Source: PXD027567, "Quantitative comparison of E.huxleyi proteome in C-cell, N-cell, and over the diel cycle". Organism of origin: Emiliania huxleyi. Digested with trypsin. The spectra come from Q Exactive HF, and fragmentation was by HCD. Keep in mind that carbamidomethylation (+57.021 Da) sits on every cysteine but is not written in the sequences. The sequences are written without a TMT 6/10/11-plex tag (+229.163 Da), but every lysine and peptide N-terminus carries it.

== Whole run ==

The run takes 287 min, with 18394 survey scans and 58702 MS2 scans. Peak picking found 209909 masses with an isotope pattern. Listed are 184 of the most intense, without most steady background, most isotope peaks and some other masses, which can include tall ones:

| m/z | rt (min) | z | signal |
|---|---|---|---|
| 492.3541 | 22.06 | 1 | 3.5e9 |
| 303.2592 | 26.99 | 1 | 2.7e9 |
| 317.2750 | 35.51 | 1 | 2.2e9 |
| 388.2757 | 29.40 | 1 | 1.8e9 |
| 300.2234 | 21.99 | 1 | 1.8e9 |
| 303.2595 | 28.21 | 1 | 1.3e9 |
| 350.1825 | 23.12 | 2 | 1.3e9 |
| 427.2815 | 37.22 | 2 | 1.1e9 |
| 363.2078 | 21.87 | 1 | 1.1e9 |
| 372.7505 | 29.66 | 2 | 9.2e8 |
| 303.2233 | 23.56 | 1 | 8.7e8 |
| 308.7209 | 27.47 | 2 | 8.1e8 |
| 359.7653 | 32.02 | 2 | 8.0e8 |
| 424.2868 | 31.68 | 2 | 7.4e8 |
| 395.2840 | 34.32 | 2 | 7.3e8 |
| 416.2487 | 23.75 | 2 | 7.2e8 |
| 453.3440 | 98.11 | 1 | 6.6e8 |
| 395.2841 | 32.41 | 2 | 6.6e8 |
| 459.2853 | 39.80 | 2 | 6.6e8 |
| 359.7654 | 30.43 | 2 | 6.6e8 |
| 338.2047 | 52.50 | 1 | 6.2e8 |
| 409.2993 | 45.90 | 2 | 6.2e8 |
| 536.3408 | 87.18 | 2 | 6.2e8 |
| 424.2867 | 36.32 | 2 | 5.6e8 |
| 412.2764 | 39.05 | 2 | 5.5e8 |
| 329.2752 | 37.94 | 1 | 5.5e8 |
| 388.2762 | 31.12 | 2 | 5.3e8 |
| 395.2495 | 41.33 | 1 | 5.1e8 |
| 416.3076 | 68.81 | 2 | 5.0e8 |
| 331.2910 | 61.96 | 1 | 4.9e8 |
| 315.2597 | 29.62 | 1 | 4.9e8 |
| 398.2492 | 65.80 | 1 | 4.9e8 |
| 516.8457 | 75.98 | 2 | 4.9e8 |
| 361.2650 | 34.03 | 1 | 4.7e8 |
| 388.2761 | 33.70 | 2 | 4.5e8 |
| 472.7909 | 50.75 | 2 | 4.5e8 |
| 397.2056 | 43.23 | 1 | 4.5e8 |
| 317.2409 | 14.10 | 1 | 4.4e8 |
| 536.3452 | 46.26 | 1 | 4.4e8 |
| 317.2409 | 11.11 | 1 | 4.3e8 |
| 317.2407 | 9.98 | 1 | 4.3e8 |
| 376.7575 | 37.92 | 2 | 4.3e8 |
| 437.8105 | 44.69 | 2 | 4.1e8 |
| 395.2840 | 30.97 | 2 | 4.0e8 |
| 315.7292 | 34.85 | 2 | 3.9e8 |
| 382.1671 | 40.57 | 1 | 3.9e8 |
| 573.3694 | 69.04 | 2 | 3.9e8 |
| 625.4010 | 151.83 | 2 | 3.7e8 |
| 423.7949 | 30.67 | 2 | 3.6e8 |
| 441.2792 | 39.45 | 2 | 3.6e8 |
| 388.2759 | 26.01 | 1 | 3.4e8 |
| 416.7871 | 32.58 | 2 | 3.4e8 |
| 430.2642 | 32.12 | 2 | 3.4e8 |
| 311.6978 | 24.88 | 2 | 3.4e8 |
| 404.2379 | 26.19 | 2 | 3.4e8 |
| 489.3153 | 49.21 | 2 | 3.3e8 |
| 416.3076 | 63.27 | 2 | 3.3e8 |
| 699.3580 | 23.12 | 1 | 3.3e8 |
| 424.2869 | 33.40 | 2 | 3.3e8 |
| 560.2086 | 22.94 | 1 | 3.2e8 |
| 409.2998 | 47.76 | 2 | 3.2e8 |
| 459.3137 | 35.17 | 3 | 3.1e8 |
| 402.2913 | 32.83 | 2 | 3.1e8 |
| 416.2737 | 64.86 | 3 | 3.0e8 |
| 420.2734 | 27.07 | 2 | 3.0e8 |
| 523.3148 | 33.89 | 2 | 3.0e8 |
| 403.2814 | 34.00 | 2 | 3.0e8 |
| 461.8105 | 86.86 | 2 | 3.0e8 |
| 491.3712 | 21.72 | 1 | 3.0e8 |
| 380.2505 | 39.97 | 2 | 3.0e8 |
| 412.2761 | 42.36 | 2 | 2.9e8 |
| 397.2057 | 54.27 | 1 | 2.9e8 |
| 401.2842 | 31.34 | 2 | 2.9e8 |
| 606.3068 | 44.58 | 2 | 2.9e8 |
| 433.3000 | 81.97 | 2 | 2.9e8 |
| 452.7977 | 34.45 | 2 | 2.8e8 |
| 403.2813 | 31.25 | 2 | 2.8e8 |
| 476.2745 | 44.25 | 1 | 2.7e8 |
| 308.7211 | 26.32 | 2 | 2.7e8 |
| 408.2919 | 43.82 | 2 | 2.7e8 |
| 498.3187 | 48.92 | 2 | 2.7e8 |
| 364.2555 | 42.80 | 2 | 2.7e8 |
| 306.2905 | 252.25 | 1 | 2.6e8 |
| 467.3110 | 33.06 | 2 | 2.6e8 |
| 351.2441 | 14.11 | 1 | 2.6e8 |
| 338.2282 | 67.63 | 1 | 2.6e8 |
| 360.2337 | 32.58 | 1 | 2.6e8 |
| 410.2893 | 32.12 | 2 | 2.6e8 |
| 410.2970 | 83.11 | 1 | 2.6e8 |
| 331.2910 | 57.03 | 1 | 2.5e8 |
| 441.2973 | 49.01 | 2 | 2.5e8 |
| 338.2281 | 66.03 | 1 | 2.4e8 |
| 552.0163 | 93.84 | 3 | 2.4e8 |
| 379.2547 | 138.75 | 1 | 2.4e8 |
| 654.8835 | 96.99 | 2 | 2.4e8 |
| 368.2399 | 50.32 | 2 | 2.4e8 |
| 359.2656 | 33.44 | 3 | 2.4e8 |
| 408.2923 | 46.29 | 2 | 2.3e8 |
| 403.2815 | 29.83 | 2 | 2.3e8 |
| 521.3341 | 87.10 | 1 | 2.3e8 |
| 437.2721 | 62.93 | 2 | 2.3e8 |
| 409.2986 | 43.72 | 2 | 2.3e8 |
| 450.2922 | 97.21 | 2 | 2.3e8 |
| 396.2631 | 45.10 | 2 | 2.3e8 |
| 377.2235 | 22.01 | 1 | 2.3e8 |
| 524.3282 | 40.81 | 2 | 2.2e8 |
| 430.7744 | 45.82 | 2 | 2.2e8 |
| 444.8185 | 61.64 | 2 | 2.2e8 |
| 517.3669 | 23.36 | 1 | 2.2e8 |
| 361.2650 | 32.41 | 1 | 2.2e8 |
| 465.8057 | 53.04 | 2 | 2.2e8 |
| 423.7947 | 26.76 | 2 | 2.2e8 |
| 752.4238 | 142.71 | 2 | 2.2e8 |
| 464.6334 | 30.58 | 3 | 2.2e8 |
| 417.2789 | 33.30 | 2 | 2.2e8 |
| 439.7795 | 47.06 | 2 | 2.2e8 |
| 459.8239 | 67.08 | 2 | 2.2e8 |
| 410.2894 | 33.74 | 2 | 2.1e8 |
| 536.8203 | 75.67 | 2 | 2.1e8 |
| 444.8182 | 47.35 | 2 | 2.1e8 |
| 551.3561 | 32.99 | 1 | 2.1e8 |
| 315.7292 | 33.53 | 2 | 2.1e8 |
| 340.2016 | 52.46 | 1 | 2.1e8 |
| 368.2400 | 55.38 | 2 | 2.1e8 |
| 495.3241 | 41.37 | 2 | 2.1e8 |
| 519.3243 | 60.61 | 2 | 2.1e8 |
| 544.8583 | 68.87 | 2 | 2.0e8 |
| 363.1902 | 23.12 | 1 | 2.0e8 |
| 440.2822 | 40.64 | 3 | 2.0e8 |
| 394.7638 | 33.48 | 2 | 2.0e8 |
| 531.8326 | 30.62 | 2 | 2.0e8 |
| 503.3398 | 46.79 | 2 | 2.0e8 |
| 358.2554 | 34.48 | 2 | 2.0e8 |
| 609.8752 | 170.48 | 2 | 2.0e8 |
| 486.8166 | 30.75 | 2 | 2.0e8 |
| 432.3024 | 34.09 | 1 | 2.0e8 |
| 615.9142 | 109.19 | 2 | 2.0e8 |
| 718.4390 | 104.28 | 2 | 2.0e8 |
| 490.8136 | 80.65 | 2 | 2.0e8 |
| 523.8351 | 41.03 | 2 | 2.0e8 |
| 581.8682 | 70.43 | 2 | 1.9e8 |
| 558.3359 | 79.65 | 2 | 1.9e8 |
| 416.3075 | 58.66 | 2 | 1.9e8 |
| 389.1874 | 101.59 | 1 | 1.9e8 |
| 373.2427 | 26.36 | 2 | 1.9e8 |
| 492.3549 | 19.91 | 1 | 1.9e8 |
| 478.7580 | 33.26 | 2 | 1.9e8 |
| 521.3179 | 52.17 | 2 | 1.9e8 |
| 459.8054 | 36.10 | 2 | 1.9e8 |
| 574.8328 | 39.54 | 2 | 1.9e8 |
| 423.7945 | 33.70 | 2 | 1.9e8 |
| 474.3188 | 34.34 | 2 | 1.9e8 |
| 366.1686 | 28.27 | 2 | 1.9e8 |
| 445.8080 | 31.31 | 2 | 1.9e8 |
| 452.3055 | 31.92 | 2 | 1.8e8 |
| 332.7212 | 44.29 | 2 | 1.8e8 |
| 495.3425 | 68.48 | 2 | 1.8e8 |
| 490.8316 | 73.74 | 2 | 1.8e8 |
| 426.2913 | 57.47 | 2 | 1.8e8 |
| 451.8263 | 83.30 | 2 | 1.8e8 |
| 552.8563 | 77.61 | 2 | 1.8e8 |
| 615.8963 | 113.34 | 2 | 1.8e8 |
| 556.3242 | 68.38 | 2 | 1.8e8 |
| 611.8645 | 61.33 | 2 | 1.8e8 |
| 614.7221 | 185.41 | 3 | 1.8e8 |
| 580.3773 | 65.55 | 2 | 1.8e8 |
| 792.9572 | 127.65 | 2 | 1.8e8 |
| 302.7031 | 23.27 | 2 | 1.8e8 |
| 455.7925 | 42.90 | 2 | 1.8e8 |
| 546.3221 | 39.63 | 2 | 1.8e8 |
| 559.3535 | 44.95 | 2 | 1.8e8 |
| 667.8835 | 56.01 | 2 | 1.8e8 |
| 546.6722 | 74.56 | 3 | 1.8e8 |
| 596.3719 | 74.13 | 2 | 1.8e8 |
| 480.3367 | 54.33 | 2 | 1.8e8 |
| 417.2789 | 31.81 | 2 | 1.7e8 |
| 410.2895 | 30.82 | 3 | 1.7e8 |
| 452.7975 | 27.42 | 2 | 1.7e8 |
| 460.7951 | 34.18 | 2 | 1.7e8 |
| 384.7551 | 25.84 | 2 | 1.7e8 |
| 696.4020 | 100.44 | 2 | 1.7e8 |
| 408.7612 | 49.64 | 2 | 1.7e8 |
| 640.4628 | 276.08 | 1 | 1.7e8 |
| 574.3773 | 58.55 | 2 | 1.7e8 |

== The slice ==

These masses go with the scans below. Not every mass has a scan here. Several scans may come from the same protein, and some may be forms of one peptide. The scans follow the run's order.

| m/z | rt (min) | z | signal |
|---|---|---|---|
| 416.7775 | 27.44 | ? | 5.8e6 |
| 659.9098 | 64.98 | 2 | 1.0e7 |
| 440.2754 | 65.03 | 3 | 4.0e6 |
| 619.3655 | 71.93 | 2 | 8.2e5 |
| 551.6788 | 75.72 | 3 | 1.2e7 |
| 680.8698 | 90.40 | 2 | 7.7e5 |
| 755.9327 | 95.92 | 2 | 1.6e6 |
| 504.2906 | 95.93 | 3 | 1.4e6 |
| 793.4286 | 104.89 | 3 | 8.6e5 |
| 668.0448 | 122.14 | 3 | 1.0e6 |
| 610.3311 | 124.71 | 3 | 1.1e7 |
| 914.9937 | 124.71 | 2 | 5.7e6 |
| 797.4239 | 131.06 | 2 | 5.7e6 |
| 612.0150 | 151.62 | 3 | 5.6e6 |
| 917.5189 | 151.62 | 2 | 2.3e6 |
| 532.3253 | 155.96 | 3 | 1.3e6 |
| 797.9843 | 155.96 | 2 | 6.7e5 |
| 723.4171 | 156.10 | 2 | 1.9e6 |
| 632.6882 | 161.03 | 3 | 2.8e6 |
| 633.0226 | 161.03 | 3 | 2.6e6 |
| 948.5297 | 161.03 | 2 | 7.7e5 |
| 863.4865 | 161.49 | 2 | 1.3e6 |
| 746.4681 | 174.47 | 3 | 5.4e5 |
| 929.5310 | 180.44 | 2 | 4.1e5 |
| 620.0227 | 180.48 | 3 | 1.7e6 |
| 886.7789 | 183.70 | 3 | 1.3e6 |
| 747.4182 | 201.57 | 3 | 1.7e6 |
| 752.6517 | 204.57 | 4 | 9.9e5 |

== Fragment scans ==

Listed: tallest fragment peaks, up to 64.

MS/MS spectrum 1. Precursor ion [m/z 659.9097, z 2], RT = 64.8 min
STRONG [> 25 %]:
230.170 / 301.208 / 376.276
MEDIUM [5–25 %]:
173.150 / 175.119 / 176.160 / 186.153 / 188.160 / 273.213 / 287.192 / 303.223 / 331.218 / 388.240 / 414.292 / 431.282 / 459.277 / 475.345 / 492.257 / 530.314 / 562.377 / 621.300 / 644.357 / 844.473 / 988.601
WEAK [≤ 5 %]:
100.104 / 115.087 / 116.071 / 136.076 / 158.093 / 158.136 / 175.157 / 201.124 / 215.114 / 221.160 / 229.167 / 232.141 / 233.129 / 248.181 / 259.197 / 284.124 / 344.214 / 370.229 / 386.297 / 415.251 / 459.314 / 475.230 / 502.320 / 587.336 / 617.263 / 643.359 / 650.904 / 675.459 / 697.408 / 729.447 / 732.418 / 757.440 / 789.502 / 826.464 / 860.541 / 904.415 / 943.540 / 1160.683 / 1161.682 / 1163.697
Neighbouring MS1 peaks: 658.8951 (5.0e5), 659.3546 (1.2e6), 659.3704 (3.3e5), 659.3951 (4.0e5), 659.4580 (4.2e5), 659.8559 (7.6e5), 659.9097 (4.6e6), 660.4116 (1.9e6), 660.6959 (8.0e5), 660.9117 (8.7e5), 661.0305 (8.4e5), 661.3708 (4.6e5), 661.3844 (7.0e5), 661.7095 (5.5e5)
Candidate sequences: {"TGAAGGISVK": "99%"}
Protein: Ornithine cyclodeaminase (EHUX00137_LOCUS4690, A0A7S3W0E0)
Peaks accounted for: intact tag 230.170 | a(1) 303.223 | b(1) 331.218 | b(2)-H2O 370.229 | y(1) 376.276 | b(2) 388.240 | a(3) 431.282 | b(3) 459.277 | y(2) 475.345 | a(4) 502.320 | b(4) 530.314 | y(3) 562.377 | b(5) 587.336 | b(6) 644.357 | p-H2O²⁺ 650.904 | y(4) 675.459 | a(7) 729.447 | b(7) 757.440 | y(6) 789.502 | b(8)-H2O 826.464 | b(8) 844.473 | y(7) 860.541 | b(9) 943.540 | y(9) 988.601

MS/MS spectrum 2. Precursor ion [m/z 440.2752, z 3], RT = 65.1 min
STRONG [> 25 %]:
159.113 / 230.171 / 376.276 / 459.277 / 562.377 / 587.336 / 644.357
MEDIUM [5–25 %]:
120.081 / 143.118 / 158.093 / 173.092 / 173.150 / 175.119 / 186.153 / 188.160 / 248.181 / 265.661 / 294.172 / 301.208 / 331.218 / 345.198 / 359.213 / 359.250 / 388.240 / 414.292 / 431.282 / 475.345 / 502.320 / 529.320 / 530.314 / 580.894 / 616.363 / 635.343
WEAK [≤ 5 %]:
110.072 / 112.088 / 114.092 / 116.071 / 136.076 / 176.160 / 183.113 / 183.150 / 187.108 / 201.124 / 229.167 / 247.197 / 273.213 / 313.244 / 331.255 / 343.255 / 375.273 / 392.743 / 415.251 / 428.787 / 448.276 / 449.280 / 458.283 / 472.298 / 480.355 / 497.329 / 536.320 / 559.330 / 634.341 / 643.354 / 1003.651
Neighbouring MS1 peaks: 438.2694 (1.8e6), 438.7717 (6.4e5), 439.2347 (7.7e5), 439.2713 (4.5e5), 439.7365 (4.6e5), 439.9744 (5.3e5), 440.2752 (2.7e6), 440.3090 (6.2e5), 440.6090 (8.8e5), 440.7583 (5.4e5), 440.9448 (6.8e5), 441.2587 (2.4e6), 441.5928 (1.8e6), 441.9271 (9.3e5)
Same neutral mass as scan 1, in a different charge state and at about the same time. Recurring here: that scan's b(2), b(3), b(4), b(5), b(6), y(1), y(2) and y(3).
Candidate sequences: {"TGAAGGISVK": "99%"}
Protein: Ornithine cyclodeaminase (EHUX00137_LOCUS4690, A0A7S3W0E0)
Peaks accounted for: internal-SV-CO 159.113 | internal-IS-H2O 183.113 | internal-SV 187.108 | internal-IS 201.124 | intact tag 230.171 | b(1) 331.218 | y(1)-NH3 359.250 | y(1) 376.276 | b(2) 388.240 | a(3) 431.282 | b(3) 459.277 | y(2) 475.345 | a(4) 502.320 | b(4) 530.314 | y(3) 562.377 | b(5) 587.336 | a(6) 616.363 | b(6) 644.357

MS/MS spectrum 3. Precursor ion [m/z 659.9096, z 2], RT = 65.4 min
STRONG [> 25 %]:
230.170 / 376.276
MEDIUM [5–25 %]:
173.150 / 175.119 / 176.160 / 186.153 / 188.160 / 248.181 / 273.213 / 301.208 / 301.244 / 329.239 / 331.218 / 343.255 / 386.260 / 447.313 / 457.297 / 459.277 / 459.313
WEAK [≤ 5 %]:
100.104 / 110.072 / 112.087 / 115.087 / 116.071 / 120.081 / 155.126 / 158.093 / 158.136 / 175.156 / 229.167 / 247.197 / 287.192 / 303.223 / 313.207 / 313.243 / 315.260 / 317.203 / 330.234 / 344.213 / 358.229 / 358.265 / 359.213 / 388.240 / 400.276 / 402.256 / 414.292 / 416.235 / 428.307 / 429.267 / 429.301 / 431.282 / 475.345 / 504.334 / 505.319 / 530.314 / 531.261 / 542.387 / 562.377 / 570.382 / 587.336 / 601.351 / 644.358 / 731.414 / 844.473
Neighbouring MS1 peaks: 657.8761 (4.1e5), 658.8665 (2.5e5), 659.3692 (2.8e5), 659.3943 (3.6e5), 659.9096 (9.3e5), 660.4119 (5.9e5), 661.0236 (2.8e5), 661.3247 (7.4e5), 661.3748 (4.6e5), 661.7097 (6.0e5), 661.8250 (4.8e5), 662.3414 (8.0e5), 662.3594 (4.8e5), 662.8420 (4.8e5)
The same precursor as scan 1. Recurring here: that scan's b(3), b(4), b(5), b(6), b(8), y(1), y(2) and y(3).
Candidate sequences: {"TGAAGGISVK": "99%"}
Protein: Ornithine cyclodeaminase (EHUX00137_LOCUS4690, A0A7S3W0E0)
Peaks accounted for: intact tag 230.170 | a(1) 303.223 | b(1) 331.218 | y(5)-NH3²⁺ 358.229 | y(1)-H2O 358.265 | y(1) 376.276 | b(2) 388.240 | a(3) 431.282 | b(3) 459.277 | y(2) 475.345 | b(4) 530.314 | y(3) 562.377 | b(5) 587.336 | b(6) 644.358 | b(8) 844.473

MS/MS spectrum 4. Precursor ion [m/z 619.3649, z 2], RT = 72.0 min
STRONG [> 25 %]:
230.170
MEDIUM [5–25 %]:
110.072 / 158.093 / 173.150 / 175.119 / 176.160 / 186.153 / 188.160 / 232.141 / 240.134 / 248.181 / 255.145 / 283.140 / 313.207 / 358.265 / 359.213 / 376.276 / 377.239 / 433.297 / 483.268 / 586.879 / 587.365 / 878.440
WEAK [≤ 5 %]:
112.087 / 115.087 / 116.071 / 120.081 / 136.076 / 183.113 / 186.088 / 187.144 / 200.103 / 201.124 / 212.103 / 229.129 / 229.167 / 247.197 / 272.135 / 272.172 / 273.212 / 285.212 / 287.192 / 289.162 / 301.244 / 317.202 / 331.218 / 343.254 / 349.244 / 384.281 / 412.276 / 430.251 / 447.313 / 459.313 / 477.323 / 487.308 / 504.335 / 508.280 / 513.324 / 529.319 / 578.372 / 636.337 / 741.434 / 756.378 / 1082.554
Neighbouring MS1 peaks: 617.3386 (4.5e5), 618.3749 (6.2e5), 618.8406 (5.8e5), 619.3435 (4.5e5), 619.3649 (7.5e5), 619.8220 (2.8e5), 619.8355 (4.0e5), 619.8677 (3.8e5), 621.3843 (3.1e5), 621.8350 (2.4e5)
Candidate sequences: {"M[Oxidation]VTLDGK": "50%", "other": "50%"}
Protein: Rab2, rab family GTPase (Rab2-1, R1DKC2), if the peptide is right
Peaks accounted for: intact tag 230.170 | y(1)-H2O 358.265 | y(1) 376.276 | b(2)-CH4SO 412.276 | y(2) 433.297 | b(3)-CH4SO 513.324 | p-CH4SO²⁺ 587.365 | b(5)-CH4SO 741.434

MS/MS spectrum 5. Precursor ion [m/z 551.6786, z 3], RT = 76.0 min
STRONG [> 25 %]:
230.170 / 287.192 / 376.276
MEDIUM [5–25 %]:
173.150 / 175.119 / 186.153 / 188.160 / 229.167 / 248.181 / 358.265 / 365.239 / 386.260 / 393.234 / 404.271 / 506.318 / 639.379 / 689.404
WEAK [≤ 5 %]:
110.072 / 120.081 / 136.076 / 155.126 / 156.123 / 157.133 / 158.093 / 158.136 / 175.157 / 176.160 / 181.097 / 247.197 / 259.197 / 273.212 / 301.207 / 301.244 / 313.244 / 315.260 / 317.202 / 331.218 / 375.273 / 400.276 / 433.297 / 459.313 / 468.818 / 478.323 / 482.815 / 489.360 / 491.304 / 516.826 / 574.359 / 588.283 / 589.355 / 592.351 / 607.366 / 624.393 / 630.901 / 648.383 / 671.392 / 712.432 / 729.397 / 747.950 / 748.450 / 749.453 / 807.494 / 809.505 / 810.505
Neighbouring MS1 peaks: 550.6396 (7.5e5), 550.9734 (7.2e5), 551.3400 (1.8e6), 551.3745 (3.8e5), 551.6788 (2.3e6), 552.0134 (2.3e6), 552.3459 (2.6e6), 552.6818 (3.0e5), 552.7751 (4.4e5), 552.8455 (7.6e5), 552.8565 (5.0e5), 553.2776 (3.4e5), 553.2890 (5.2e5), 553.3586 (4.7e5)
Candidate sequences: {"YLTKPTDK": "99%"}
Protein: Ornithine cyclodeaminase (EHUX00137_LOCUS4690, A0A7S3W0E0)
Peaks accounted for: Y immonium 136.076 | intact tag 230.170 | y(1)-H2O 358.265 | a(1) 365.239 | y(1) 376.276 | b(1) 393.234 | a(2) 478.323 | b(4)²⁺ 482.815 | y(2) 491.304 | b(2) 506.318 | y(6)²⁺ 574.359 | b(3)-H2O 589.355 | y(3) 592.351 | b(3) 607.366 | y(7)²⁺ 630.901 | b(7)²⁺ 639.379 | y(4)-H2O 671.392 | y(4) 689.404

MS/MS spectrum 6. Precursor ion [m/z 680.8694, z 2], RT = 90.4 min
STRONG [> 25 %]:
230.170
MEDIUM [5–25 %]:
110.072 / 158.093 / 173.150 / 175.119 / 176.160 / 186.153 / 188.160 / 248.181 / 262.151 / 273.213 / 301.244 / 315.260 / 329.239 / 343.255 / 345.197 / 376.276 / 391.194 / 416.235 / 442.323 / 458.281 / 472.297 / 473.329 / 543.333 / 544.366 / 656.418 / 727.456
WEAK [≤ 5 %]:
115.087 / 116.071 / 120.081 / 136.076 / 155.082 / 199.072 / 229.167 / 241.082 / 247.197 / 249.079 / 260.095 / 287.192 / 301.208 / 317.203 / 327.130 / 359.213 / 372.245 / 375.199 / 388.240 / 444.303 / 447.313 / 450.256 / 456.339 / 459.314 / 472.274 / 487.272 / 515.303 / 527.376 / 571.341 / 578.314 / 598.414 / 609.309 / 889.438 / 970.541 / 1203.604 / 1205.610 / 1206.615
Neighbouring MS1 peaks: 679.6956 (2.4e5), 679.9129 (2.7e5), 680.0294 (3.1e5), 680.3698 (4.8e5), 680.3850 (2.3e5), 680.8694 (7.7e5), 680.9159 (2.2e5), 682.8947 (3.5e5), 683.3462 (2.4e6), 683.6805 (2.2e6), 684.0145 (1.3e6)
Candidate sequences: {"LLAAEEEAER isolated at M+1": "90%"}
Protein: Uncharacterized protein (EHUX00137_LOCUS32750, A0A7S3WRX5)
Peaks accounted for: y(1)-NH3 158.093 | y(1) 175.119 | intact tag 230.170 | a(1) 315.260 | b(1) 343.255 | y(3) 375.199 | b(2) 456.339 | b(3) 527.376 | b(4) 598.414 | b(5) 727.456

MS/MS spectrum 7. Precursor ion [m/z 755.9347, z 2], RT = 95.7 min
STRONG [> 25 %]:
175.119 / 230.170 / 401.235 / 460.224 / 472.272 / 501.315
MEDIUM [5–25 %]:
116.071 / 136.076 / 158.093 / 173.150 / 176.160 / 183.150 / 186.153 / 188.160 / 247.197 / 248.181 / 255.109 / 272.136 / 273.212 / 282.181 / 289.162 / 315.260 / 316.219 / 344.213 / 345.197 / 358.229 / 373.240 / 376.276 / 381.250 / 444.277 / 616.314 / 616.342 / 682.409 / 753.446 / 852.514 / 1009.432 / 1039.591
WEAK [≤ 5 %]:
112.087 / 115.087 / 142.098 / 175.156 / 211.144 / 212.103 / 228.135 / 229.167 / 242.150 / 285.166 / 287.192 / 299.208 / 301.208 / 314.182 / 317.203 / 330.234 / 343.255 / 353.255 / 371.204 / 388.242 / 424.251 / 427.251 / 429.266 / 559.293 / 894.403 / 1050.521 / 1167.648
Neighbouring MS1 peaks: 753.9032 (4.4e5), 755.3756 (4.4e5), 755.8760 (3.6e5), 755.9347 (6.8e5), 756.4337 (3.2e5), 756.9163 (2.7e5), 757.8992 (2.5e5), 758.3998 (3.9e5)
Candidate sequences: {"NGAPLAVIQENR": "99%"}
Protein: Ornithine cyclodeaminase (EHUX00137_LOCUS4690, A0A7S3W0E0)
Peaks accounted for: R-NH3 immonium 112.087 | y(1)-NH3 158.093 | y(1) 175.119 | intact tag 230.170 | y(2)-NH3 272.136 | internal-APL 282.181 | y(2) 289.162 | a(1) 316.219 | b(1) 344.213 | a(2) 373.240 | internal-PLAV 381.250 | b(2) 401.235 | a(3) 444.277 | b(3) 472.272 | b(5) 682.409 | b(6) 753.446 | b(7) 852.514 | y(9) 1039.591 | y(11) 1167.648

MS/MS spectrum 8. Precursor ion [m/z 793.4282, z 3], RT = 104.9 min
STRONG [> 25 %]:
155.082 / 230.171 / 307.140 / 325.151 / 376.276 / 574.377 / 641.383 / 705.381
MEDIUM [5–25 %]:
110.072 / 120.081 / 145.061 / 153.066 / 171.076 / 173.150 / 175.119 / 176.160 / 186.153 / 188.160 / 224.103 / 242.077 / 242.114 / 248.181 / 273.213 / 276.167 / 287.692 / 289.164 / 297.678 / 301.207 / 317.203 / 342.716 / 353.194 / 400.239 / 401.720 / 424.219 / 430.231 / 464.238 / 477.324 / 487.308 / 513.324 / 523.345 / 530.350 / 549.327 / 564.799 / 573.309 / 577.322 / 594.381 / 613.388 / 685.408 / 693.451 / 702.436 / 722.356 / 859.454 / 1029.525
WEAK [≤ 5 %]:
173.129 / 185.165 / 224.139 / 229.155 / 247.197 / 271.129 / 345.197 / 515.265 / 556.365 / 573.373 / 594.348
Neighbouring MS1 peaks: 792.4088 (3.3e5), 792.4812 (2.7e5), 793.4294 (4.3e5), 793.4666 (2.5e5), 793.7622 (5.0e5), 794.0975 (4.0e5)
Candidate sequences: {"SM[Oxidation]LQPGSTVIASGSDQPTK": "99%"}
Protein: Ornithine cyclodeaminase (EHUX00137_LOCUS4690, A0A7S3W0E0)
Peaks accounted for: internal-GS 145.061 | internal-PG 155.082 | internal-PGS-H2O 224.103 | intact tag 230.171 | internal-PGS 242.114 | y(3)²⁺ 287.692 | b(1) 317.203 | y(4)-H2O²⁺ 342.716 | y(1) 376.276 | b(2)-CH4SO 400.239 | b(2) 464.238 | y(2) 477.324 | b(3)-CH4SO 513.324 | a(3) 549.327 | y(3)-H2O 556.365 | y(3) 574.377 | b(3) 577.322 | b(4)-CH4SO 641.383 | y(4)-NH3 685.408 | y(4) 702.436 | b(4) 705.381 | b(6) 859.454 | b(8)-H2O 1029.525

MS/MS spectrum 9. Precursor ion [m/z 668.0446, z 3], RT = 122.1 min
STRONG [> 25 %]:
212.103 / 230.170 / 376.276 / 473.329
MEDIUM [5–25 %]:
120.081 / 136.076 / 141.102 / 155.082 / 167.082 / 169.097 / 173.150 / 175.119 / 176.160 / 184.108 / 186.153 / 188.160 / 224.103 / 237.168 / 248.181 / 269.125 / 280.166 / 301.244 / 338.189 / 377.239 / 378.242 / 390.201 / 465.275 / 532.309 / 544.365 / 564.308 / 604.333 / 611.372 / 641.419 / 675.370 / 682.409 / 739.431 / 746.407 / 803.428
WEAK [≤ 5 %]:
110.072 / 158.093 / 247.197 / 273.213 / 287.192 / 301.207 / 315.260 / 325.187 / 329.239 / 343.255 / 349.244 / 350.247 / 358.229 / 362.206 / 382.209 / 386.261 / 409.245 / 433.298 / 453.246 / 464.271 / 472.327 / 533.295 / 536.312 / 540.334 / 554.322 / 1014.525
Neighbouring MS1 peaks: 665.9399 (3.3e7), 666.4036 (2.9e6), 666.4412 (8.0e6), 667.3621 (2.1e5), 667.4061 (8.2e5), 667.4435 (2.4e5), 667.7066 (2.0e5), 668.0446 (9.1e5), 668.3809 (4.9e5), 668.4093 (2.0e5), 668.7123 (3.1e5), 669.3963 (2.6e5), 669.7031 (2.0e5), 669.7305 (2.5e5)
Candidate sequences: {"VGM[Oxidation]AAAGPNLYAPAPK": "99%"}
Protein: Rab2, rab family GTPase (Rab2-1, R1DKC2)
Peaks accounted for: Y immonium 136.076 | intact tag 230.170 | y(2)²⁺ 237.168 | internal-GPN 269.125 | a(1) 301.244 | internal-PNL 325.187 | b(1) 329.239 | y(1) 376.276 | internal-GPNL 382.209 | b(2) 386.261 | y(2) 473.329 | b(3) 533.295 | b(4)-CH4SO 540.334 | y(3) 544.365 | b(4) 604.333 | b(5)-CH4SO 611.372 | y(4) 641.419 | b(5) 675.370 | b(6)-CH4SO 682.409 | b(7)-CH4SO 739.431 | b(6) 746.407 | b(7) 803.428 | b(9) 1014.525

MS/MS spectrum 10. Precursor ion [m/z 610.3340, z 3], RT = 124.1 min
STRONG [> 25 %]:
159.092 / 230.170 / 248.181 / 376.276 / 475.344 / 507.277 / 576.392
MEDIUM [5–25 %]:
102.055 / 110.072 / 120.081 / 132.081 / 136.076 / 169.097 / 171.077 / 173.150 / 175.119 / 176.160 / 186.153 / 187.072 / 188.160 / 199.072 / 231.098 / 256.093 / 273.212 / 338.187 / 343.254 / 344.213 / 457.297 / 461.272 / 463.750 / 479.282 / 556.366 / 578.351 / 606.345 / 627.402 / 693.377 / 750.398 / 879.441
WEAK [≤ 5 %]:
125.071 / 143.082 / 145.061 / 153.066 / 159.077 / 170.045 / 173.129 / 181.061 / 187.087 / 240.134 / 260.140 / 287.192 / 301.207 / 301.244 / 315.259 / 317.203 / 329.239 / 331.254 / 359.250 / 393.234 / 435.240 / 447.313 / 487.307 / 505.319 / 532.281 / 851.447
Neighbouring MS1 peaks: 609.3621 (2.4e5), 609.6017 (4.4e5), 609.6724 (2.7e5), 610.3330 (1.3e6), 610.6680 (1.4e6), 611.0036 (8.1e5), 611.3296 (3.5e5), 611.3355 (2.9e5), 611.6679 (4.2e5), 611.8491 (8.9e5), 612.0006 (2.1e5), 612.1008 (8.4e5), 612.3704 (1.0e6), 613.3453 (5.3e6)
Candidate sequences: {"GGYVSGESTWTVK": "99%"}
Protein: Ornithine cyclodeaminase (EHUX00137_LOCUS4690, A0A7S3W0E0)
Peaks accounted for: E immonium 102.055 | Y immonium 136.076 | internal-SG 145.061 | internal-GE-CO 159.077 | W immonium 159.092 | internal-GE 187.072 | intact tag 230.170 | b(1) 287.192 | b(2) 344.213 | y(1)-NH3 359.250 | y(1) 376.276 | y(2) 475.344 | a(3) 479.282 | b(3) 507.277 | y(3) 576.392 | a(4) 578.351 | b(4) 606.345 | b(5) 693.377 | b(6) 750.398 | a(7) 851.447 | b(7) 879.441

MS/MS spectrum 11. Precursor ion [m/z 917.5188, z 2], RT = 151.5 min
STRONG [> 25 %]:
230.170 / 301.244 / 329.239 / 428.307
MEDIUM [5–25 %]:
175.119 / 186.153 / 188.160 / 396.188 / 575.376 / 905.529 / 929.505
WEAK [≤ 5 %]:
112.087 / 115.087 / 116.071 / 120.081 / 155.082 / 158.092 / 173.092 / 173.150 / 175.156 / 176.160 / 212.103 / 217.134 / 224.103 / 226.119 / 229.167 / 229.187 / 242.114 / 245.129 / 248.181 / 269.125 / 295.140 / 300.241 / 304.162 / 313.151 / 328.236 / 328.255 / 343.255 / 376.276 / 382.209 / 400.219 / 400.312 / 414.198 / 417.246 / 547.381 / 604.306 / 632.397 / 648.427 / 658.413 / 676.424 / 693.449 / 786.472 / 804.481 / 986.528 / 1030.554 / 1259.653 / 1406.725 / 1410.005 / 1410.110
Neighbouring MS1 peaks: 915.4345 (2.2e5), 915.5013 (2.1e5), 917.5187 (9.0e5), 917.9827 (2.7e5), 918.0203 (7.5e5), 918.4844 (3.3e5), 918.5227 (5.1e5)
Candidate sequences: {"VVFTQTPGSATVLER": "99%"}
Protein: Ornithine cyclodeaminase (EHUX00137_LOCUS4690, A0A7S3W0E0)
Peaks accounted for: R-NH3 immonium 112.087 | F immonium 120.081 | internal-PG 155.082 | y(1)-NH3 158.092 | internal-AT 173.092 | y(1) 175.119 | internal-PGS-H2O 224.103 | intact tag 230.170 | internal-PGS 242.114 | a(1) 301.244 | y(2) 304.162 | internal-PGSA 313.151 | b(1) 329.239 | y(3)-NH3 400.219 | a(2) 400.312 | internal-PGSAT 414.198 | y(3) 417.246 | b(2) 428.307 | a(3) 547.381 | b(3) 575.376 | a(4) 648.427 | b(4)-H2O 658.413 | b(4) 676.424 | b(5)-H2O 786.472 | b(5) 804.481 | b(6) 905.529 | y(9) 929.505 | y(10) 1030.554 | y(12) 1259.653 | y(13) 1406.725

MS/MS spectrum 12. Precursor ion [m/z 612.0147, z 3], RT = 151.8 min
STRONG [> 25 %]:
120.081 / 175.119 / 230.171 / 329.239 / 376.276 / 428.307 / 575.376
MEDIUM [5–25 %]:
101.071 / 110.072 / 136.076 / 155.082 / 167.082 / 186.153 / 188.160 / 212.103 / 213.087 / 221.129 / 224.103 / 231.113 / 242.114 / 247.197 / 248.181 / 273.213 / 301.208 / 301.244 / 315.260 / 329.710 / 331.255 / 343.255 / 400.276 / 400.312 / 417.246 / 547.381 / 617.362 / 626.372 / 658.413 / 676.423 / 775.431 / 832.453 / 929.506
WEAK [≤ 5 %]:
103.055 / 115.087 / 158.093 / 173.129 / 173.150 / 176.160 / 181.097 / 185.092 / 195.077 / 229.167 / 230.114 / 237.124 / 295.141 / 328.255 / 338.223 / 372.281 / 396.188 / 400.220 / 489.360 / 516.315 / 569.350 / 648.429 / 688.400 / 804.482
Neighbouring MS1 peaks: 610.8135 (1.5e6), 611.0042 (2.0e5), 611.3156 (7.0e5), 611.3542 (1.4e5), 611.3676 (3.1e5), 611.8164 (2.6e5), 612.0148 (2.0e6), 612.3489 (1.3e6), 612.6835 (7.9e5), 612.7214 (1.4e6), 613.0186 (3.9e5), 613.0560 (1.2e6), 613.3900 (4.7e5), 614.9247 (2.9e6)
The same neutral mass as scan 11, at another charge and at about the same time. The peaks in common include scan 11's b(1), b(2), b(3), b(4), b(5), y(1), y(3) and y(9).
Candidate sequences: {"VVFTQTPGSATVLER": "99%"}
Protein: Ornithine cyclodeaminase (EHUX00137_LOCUS4690, A0A7S3W0E0)
Peaks accounted for: Q immonium 101.071 | F immonium 120.081 | internal-PG 155.082 | y(1)-NH3 158.093 | y(1) 175.119 | internal-TQ-H2O 212.103 | internal-PGS-H2O 224.103 | internal-TQ 230.114 | intact tag 230.171 | internal-PGS 242.114 | a(1) 301.244 | b(1) 329.239 | y(3)-NH3 400.220 | a(2) 400.312 | y(3) 417.246 | b(2) 428.307 | y(4) 516.315 | a(3) 547.381 | b(3) 575.376 | y(5) 617.362 | a(4) 648.429 | b(4)-H2O 658.413 | b(4) 676.423 | y(6) 688.400 | y(7) 775.431 | b(5) 804.482 | y(8) 832.453 | y(9) 929.506

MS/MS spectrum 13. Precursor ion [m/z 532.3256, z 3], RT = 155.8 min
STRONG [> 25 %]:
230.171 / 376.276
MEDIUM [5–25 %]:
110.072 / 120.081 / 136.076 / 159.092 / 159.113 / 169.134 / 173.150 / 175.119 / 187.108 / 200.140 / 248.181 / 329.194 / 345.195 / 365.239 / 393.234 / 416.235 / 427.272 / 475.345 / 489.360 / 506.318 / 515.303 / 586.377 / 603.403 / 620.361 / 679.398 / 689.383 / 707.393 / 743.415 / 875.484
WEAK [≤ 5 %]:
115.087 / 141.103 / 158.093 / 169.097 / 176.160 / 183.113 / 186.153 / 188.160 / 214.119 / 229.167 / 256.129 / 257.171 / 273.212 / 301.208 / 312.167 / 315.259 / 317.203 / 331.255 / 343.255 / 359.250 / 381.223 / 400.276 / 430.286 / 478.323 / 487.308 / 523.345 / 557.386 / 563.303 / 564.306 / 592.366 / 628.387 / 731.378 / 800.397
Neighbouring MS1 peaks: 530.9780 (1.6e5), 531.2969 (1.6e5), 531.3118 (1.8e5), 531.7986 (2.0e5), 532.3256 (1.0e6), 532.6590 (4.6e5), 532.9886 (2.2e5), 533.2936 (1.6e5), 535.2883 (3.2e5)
Candidate sequences: {"YLNSVSVNLK": "99%"}
Protein: Sigma 54 modulation/S30EA ribosomal protein C-terminal domain-containing protein (EMIHUDRAFT_439209, R1B4B9)
Peaks accounted for: Y immonium 136.076 | internal-SV-CO 159.113 | internal-SV-H2O 169.097 | internal-SV 187.108 | internal-VN 214.119 | intact tag 230.171 | y(1)-NH3 359.250 | a(1) 365.239 | y(1) 376.276 | b(1) 393.234 | a(2) 478.323 | y(2) 489.360 | b(2) 506.318 | y(3)-NH3 586.377 | a(3) 592.366 | y(3) 603.403 | b(3) 620.361 | a(4) 679.398 | b(4)-H2O 689.383 | b(4) 707.393 | b(6)-H2O 875.484

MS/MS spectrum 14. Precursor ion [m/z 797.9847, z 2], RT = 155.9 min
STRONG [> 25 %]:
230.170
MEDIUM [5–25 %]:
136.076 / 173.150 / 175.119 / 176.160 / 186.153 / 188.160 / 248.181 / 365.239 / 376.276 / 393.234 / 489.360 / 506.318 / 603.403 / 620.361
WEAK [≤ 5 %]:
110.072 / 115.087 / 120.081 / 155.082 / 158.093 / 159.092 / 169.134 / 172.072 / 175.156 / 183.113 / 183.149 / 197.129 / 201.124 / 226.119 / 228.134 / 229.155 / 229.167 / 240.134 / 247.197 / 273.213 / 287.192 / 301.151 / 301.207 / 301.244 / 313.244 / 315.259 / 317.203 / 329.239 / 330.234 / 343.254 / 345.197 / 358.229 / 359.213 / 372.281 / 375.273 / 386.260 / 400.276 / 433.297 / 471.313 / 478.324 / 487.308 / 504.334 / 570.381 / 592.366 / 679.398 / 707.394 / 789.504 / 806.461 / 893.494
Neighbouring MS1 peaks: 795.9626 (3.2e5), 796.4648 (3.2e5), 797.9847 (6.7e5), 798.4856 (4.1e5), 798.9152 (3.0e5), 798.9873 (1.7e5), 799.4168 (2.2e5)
Same neutral mass as scan 13, at another charge and at about the same time. Recurring here: that scan's b(1), b(2), b(3), b(4), y(1), y(2) and y(3).
Candidate sequences: {"YLNSVSVNLK": "99%"}
Protein: Sigma 54 modulation/S30EA ribosomal protein C-terminal domain-containing protein (EMIHUDRAFT_439209, R1B4B9)
Peaks accounted for: Y immonium 136.076 | intact tag 230.170 | internal-NSV 301.151 | a(1) 365.239 | y(1) 376.276 | b(1) 393.234 | a(2) 478.324 | y(2) 489.360 | b(2) 506.318 | a(3) 592.366 | y(3) 603.403 | b(3) 620.361 | a(4) 679.398 | b(4) 707.394 | y(5) 789.504 | b(5) 806.461 | b(6) 893.494

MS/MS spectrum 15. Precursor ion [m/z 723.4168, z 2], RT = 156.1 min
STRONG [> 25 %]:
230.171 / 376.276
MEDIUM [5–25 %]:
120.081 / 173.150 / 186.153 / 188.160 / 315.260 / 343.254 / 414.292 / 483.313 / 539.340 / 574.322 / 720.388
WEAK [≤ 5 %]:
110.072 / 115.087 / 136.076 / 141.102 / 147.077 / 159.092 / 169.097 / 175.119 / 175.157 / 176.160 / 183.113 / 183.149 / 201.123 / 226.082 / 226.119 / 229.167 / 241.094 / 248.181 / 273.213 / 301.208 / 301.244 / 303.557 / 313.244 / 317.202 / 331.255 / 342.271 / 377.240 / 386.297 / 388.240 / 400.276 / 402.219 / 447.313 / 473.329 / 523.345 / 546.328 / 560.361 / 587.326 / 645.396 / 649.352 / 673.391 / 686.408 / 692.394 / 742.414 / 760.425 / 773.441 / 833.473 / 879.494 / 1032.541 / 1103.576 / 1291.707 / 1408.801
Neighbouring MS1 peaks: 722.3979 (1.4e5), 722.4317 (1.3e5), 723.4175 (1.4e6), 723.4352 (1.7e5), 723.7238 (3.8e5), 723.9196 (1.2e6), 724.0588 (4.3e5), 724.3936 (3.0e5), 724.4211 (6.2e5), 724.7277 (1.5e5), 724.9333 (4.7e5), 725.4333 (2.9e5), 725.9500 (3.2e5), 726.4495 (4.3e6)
Candidate sequences: {"LACVSFYK": "99%"}
Protein: Ornithine cyclodeaminase (EHUX00137_LOCUS4690, A0A7S3W0E0)
Peaks accounted for: F immonium 120.081 | Y immonium 136.076 | intact tag 230.171 | a(1) 315.260 | b(1) 343.254 | y(1) 376.276 | a(2) 386.297 | b(2) 414.292 | y(2) 539.340 | a(3) 546.328 | b(3) 574.322 | a(4) 645.396 | b(4) 673.391 | y(3) 686.408 | b(5)-H2O 742.414 | b(5) 760.425 | y(4) 773.441 | y(6) 1032.541 | y(7) 1103.576

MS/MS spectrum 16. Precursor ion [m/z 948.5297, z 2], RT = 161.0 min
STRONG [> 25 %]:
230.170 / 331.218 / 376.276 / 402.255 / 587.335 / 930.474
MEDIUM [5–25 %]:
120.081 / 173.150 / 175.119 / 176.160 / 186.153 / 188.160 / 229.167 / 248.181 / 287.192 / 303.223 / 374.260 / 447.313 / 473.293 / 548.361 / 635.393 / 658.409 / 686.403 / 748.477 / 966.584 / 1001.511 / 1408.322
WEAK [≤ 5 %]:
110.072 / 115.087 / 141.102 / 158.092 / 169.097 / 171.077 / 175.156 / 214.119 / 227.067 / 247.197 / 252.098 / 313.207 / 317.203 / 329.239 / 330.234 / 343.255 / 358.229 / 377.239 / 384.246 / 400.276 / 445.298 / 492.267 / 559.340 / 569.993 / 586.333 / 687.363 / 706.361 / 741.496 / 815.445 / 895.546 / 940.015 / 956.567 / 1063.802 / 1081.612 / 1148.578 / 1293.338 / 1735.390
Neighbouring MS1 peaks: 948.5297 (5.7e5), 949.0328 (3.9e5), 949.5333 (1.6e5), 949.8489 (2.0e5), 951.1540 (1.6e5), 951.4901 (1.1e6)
Candidate sequences: {"TAANVEDAFISTAK": "99%"}
Protein: Rab2, rab family GTPase (Rab2-1, R1DKC2)
Peaks accounted for: F immonium 120.081 | internal-NV 214.119 | intact tag 230.170 | a(1) 303.223 | b(1) 331.218 | a(2) 374.260 | y(1) 376.276 | b(2)-H2O 384.246 | b(2) 402.255 | a(3) 445.298 | y(2) 447.313 | b(3) 473.293 | y(3) 548.361 | a(4) 559.340 | b(4) 587.335 | y(4) 635.393 | a(5) 658.409 | b(5) 686.403 | y(5) 748.477 | b(6) 815.445 | y(6) 895.546 | b(7) 930.474 | p-NH3²⁺ 940.015 | y(7) 966.584 | b(8) 1001.511 | y(8) 1081.612 | b(9) 1148.578

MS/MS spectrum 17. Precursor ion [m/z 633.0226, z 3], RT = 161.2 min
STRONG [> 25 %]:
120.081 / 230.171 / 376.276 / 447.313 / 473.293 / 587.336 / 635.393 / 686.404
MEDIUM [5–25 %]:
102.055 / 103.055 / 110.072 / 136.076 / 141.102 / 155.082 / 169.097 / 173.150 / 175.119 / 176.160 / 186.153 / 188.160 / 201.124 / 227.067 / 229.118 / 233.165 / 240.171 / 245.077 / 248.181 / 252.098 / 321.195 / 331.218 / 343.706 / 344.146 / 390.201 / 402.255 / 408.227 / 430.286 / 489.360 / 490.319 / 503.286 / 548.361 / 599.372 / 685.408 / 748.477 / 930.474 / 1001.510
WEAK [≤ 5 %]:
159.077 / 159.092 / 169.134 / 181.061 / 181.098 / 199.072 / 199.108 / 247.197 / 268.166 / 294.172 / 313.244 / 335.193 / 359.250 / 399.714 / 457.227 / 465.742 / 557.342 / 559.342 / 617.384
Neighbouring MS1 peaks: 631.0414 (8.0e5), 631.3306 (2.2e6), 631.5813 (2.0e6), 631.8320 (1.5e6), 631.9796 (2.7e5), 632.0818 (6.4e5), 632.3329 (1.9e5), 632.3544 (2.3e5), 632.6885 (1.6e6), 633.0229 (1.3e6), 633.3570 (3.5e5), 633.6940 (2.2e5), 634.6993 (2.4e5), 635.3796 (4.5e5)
Candidate sequences: {"TAANVEDAFISTAK isolated at M+1": "99%"}
Protein: Rab2, rab family GTPase (Rab2-1, R1DKC2)
Peaks accounted for: E immonium 102.055 | F immonium 120.081 | internal-IS 201.124 | internal-ED-H2O 227.067 | internal-VE 229.118 | intact tag 230.171 | internal-ED 245.077 | b(1) 331.218 | internal-VED 344.146 | y(1)-NH3 359.250 | y(1) 376.276 | b(2) 402.255 | y(2)-NH3 430.286 | y(2) 447.313 | b(3) 473.293 | y(3) 548.361 | a(4) 559.342 | b(4) 587.336 | y(4)-H2O 617.384 | y(4) 635.393 | b(5) 686.404 | y(5) 748.477 | b(7) 930.474 | b(8) 1001.510

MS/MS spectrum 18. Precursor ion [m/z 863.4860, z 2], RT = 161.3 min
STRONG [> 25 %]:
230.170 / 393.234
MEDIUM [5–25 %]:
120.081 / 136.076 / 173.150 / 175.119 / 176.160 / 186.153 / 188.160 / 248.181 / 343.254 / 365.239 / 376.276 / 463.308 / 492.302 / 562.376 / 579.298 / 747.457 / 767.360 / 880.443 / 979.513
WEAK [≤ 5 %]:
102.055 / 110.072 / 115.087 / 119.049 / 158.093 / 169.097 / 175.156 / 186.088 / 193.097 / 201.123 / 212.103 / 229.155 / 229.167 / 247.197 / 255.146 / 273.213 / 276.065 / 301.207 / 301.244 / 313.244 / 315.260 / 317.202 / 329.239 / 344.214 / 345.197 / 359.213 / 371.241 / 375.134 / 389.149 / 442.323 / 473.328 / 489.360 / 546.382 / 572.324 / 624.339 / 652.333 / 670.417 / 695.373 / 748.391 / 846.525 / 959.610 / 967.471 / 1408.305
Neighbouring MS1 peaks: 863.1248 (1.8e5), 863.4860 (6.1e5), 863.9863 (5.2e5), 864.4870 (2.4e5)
Candidate sequences: {"YVCDLVGQVSK": "99%"}
Protein: Ornithine cyclodeaminase (EHUX00137_LOCUS4690, A0A7S3W0E0)
Peaks accounted for: Y immonium 136.076 | intact tag 230.170 | a(1) 365.239 | internal-VCD 375.134 | y(1) 376.276 | internal-CDL 389.149 | b(1) 393.234 | y(2) 463.308 | b(2) 492.302 | y(3) 562.376 | a(3) 624.339 | b(3) 652.333 | y(5) 747.457 | b(4) 767.360 | y(6) 846.525 | b(5) 880.443 | y(7) 959.610 | b(6) 979.513

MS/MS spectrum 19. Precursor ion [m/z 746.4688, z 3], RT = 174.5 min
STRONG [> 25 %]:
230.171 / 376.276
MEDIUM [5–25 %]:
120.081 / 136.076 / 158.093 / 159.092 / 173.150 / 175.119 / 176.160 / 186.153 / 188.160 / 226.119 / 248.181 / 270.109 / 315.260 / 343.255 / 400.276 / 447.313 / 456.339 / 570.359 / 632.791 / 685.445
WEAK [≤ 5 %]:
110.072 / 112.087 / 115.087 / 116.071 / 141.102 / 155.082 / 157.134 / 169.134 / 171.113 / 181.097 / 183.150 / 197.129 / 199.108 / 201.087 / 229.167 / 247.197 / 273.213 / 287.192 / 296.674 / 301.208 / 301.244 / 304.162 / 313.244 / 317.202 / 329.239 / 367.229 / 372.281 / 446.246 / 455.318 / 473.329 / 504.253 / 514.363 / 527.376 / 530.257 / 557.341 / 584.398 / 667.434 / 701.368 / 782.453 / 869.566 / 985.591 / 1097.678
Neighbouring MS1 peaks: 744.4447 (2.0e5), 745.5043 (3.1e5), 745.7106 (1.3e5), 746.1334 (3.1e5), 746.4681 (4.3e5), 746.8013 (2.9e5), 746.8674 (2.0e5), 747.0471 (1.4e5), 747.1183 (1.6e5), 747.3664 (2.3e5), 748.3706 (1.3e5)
Candidate sequences: {"LLAGTIALDKPQPTIAR isolated at M+1": "99%"}
Protein: Uncharacterized protein (EHUX00137_LOCUS32750, A0A7S3WRX5)
Peaks accounted for: R-NH3 immonium 112.087 | y(1)-NH3 158.093 | y(1) 175.119 | intact tag 230.171 | a(1) 315.260 | b(1) 343.255 | b(2) 456.339 | b(3) 527.376 | y(5) 557.341 | y(8)²⁺ 570.359 | b(4) 584.398 | b(5)-H2O 667.434 | b(5) 685.445 | y(7) 782.453 | b(7) 869.566 | b(9) 1097.678

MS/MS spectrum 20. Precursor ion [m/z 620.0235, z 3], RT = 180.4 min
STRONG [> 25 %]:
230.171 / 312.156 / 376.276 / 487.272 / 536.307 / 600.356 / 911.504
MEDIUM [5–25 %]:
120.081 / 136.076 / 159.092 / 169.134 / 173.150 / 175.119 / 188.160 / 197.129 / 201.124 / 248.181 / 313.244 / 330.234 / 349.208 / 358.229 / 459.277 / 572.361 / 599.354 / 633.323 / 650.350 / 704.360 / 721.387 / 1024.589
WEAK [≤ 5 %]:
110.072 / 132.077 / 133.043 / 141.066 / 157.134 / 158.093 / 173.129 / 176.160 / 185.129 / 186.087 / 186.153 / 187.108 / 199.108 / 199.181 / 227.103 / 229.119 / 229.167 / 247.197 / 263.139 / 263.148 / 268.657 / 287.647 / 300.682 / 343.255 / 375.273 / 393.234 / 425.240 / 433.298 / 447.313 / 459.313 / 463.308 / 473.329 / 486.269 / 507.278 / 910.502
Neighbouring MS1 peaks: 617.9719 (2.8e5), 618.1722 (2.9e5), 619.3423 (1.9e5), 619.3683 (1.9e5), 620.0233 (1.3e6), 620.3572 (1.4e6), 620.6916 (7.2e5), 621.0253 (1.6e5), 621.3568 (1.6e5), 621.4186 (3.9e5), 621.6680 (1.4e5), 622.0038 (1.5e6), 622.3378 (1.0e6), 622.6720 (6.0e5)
Candidate sequences: {"QELPVDLLANCK": "99%"}
Protein: Ornithine cyclodeaminase (EHUX00137_LOCUS4690, A0A7S3W0E0)
Peaks accounted for: C(cam) immonium 133.043 | internal-LA-CO 157.134 | internal-AN-CO 158.093 | internal-PV-CO 169.134 | internal-LA 185.129 | internal-AN 186.087 | internal-PV 197.129 | internal-DL-CO 201.124 | internal-DL 229.119 | intact tag 230.171 | y(2)²⁺ 268.657 | internal-PVD 312.156 | a(1) 330.234 | b(1) 358.229 | y(1) 376.276 | internal-LPVD 425.240 | a(2) 459.277 | b(2) 487.272 | y(2) 536.307 | a(3) 572.361 | b(3) 600.356 | y(3)-NH3 633.323 | y(3) 650.350 | y(4)-NH3 704.360 | y(4) 721.387 | b(6) 911.504 | b(7) 1024.589

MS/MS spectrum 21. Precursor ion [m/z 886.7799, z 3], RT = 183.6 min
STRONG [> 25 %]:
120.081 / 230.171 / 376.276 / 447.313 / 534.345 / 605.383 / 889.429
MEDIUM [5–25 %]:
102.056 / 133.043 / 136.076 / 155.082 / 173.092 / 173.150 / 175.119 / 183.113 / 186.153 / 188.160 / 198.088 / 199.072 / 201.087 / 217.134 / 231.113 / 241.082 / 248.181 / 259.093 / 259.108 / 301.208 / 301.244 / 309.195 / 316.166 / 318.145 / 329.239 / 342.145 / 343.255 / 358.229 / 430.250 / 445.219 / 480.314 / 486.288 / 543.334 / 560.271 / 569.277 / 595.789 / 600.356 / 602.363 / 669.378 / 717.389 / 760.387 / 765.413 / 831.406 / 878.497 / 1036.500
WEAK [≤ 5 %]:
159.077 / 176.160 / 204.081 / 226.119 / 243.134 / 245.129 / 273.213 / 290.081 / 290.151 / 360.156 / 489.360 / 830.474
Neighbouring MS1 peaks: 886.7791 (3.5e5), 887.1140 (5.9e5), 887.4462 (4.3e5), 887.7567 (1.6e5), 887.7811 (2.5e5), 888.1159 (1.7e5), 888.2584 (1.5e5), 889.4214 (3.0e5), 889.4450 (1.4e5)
Candidate sequences: {"AELGCEFTAVGSAEELCASAK": "99%"}
Protein: Ornithine cyclodeaminase (EHUX00137_LOCUS4690, A0A7S3W0E0)
Peaks accounted for: E immonium 102.056 | F immonium 120.081 | C(cam) immonium 133.043 | internal-TA-H2O 155.082 | internal-SA 159.077 | internal-TA 173.092 | internal-AE 201.087 | intact tag 230.171 | internal-EE-H2O 241.082 | internal-EL 243.134 | internal-EE 259.093 | a(1) 273.213 | internal-CE 290.081 | b(1) 301.208 | y(1) 376.276 | b(2) 430.250 | y(2) 447.313 | y(3) 534.345 | b(3) 543.334 | b(4) 600.356 | y(4) 605.383 | b(5) 760.387 | y(5) 765.413 | y(6) 878.497 | b(6) 889.429 | b(7) 1036.500

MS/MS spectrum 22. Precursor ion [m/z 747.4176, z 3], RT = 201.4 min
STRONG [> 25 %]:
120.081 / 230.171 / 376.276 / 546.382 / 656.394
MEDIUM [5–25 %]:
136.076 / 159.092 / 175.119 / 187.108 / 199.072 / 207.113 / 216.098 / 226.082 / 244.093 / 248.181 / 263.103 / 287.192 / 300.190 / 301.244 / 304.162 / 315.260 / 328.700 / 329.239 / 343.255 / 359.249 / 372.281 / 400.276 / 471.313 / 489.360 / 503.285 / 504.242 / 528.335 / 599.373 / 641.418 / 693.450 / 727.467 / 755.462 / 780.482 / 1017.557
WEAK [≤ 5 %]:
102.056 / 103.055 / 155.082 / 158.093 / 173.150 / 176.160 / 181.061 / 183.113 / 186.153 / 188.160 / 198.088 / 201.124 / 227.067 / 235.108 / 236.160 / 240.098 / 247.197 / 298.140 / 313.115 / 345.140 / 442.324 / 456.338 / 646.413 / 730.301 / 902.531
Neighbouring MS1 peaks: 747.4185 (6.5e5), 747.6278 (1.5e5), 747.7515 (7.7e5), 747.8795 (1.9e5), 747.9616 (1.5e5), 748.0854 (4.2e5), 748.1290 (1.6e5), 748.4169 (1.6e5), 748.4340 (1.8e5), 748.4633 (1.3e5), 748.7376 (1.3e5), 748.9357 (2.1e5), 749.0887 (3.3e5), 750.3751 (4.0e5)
Candidate sequences: {"IQQGVFDVTNESFGIK": "99%"}
Protein: Rab2, rab family GTPase (Rab2-1, R1DKC2)
Peaks accounted for: E immonium 102.056 | F immonium 120.081 | internal-VT-H2O 183.113 | internal-TN-H2O 198.088 | internal-VT 201.124 | internal-SF-CO 207.113 | internal-TN 216.098 | internal-NE-H2O 226.082 | intact tag 230.171 | internal-SF 235.108 | internal-NE 244.093 | internal-FD 263.103 | a(1) 315.260 | b(1) 343.255 | internal-TNE 345.140 | y(1)-NH3 359.249 | y(1) 376.276 | b(2) 471.313 | y(2) 489.360 | y(7)-H2O²⁺ 503.285 | y(3) 546.382 | b(3) 599.373 | b(4) 656.394 | y(4) 693.450 | a(5) 727.467 | b(5) 755.462 | y(5) 780.482 | b(6) 902.531 | b(7) 1017.557

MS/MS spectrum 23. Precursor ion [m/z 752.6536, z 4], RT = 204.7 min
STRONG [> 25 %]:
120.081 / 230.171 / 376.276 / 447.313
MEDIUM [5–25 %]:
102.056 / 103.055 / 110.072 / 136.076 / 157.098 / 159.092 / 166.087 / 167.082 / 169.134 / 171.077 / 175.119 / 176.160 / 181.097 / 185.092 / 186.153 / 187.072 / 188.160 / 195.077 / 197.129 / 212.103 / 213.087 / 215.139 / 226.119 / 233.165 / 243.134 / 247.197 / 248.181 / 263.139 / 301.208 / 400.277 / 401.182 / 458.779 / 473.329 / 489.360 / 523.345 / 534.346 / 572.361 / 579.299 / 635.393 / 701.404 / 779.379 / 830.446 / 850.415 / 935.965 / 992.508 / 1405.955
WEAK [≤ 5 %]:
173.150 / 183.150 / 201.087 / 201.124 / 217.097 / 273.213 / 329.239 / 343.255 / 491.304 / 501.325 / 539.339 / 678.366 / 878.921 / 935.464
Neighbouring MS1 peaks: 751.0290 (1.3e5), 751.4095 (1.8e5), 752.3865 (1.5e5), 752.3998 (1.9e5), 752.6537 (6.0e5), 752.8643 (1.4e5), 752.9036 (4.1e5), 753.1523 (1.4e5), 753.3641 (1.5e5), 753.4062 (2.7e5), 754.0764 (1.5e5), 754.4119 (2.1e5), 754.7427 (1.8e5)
Candidate sequences: {"AVTAEEGEAFAQEHGLIFLETSAK isolated at M+1": "99%"}
Protein: Rab2, rab family GTPase (Rab2-1, R1DKC2)
Peaks accounted for: E immonium 102.056 | H immonium 110.072 | F immonium 120.081 | internal-EG 187.072 | internal-AE 201.087 | internal-VT 201.124 | internal-LE-CO 215.139 | intact tag 230.171 | internal-LE 243.134 | a(1) 273.213 | b(1) 301.208 | y(1) 376.276 | b(2) 400.277 | y(2) 447.313 | a(3) 473.329 | b(3) 501.325 | y(3) 534.346 | b(4) 572.361 | y(4) 635.393 | b(5) 701.404 | b(6) 830.446 | b(14)²⁺ 850.415 | b(15)²⁺ 878.921 | b(16)²⁺ 935.464 | b(16)²⁺ isotope 935.965

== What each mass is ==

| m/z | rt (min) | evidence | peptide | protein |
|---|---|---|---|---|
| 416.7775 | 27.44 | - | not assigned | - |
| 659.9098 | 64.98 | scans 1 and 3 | TGAAGGISVK | Ornithine cyclodeaminase (A0A7S3W0E0) |
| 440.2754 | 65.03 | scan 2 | TGAAGGISVK | Ornithine cyclodeaminase (A0A7S3W0E0) |
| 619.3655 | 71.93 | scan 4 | M[Oxidation]VTLDGK (only a guess) | Rab2-1, if the peptide is right |
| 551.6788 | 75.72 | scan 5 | YLTKPTDK | Ornithine cyclodeaminase (A0A7S3W0E0) |
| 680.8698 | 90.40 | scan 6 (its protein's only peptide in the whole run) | LLAAEEEAER isolated at M+1 | Uncharacterized protein (A0A7S3WRX5) (rests on one peptide) |
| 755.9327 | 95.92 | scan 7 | NGAPLAVIQENR | Ornithine cyclodeaminase (A0A7S3W0E0) |
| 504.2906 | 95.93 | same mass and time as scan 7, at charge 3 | NGAPLAVIQENR | Ornithine cyclodeaminase (A0A7S3W0E0) |
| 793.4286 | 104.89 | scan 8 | SM[Oxidation]LQPGSTVIASGSDQPTK | Ornithine cyclodeaminase (A0A7S3W0E0) |
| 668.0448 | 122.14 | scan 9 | VGM[Oxidation]AAAGPNLYAPAPK | Rab2-1 |
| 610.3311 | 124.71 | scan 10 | GGYVSGESTWTVK | Ornithine cyclodeaminase (A0A7S3W0E0) |
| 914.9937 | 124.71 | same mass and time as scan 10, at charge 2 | GGYVSGESTWTVK | Ornithine cyclodeaminase (A0A7S3W0E0) |
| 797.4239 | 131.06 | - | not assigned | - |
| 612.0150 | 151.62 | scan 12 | VVFTQTPGSATVLER | Ornithine cyclodeaminase (A0A7S3W0E0) |
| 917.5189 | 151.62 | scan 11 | VVFTQTPGSATVLER | Ornithine cyclodeaminase (A0A7S3W0E0) |
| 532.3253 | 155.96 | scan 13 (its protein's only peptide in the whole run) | YLNSVSVNLK | Sigma 54 modulation/S30EA ribosomal protein C-terminal domain-containing protein (R1B4B9) (rests on one peptide) |
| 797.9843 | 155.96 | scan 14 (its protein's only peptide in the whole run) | YLNSVSVNLK | Sigma 54 modulation/S30EA ribosomal protein C-terminal domain-containing protein (R1B4B9) (rests on one peptide) |
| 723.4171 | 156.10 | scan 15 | LACVSFYK | Ornithine cyclodeaminase (A0A7S3W0E0) |
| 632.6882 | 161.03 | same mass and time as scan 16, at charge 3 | TAANVEDAFISTAK | Rab2-1 |
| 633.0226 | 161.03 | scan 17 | TAANVEDAFISTAK isolated at M+1 | Rab2-1 |
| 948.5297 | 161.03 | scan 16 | TAANVEDAFISTAK | Rab2-1 |
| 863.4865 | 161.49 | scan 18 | YVCDLVGQVSK | Ornithine cyclodeaminase (A0A7S3W0E0) |
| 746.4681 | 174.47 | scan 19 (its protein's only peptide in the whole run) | LLAGTIALDKPQPTIAR isolated at M+1 | Uncharacterized protein (A0A7S3WRX5) (rests on one peptide) |
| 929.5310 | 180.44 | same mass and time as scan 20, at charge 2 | QELPVDLLANCK | Ornithine cyclodeaminase (A0A7S3W0E0) |
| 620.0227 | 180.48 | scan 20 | QELPVDLLANCK | Ornithine cyclodeaminase (A0A7S3W0E0) |
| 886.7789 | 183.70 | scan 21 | AELGCEFTAVGSAEELCASAK | Ornithine cyclodeaminase (A0A7S3W0E0) |
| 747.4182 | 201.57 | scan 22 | IQQGVFDVTNESFGIK | Rab2-1 |
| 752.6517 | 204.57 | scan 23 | AVTAEEGEAFAQEHGLIFLETSAK isolated at M+1 | Rab2-1 |

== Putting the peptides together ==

- Scans 1, 2, 3, 5, 7, 8, 10, 11, 12, 15, 18, 20 and 21: 10 peptides of Ornithine cyclodeaminase (EHUX00137_LOCUS4690, A0A7S3W0E0). These scans cover residues 105-125, 145-156, 163-180 and 226-303 of its 367 residues.
- Scans 6 and 19: 2 peptides of Uncharacterized protein (EHUX00137_LOCUS32750, A0A7S3WRX5). These scans cover residues 225-241 and 710-719 of its 1592 residues.
- Scans 9, 16, 17, 22 and 23: 4 peptides of Rab2, rab family GTPase (Rab2-1, R1DKC2). These scans cover residues 128-165 and 171-202 of its 208 residues. Scan 4 may belong here too.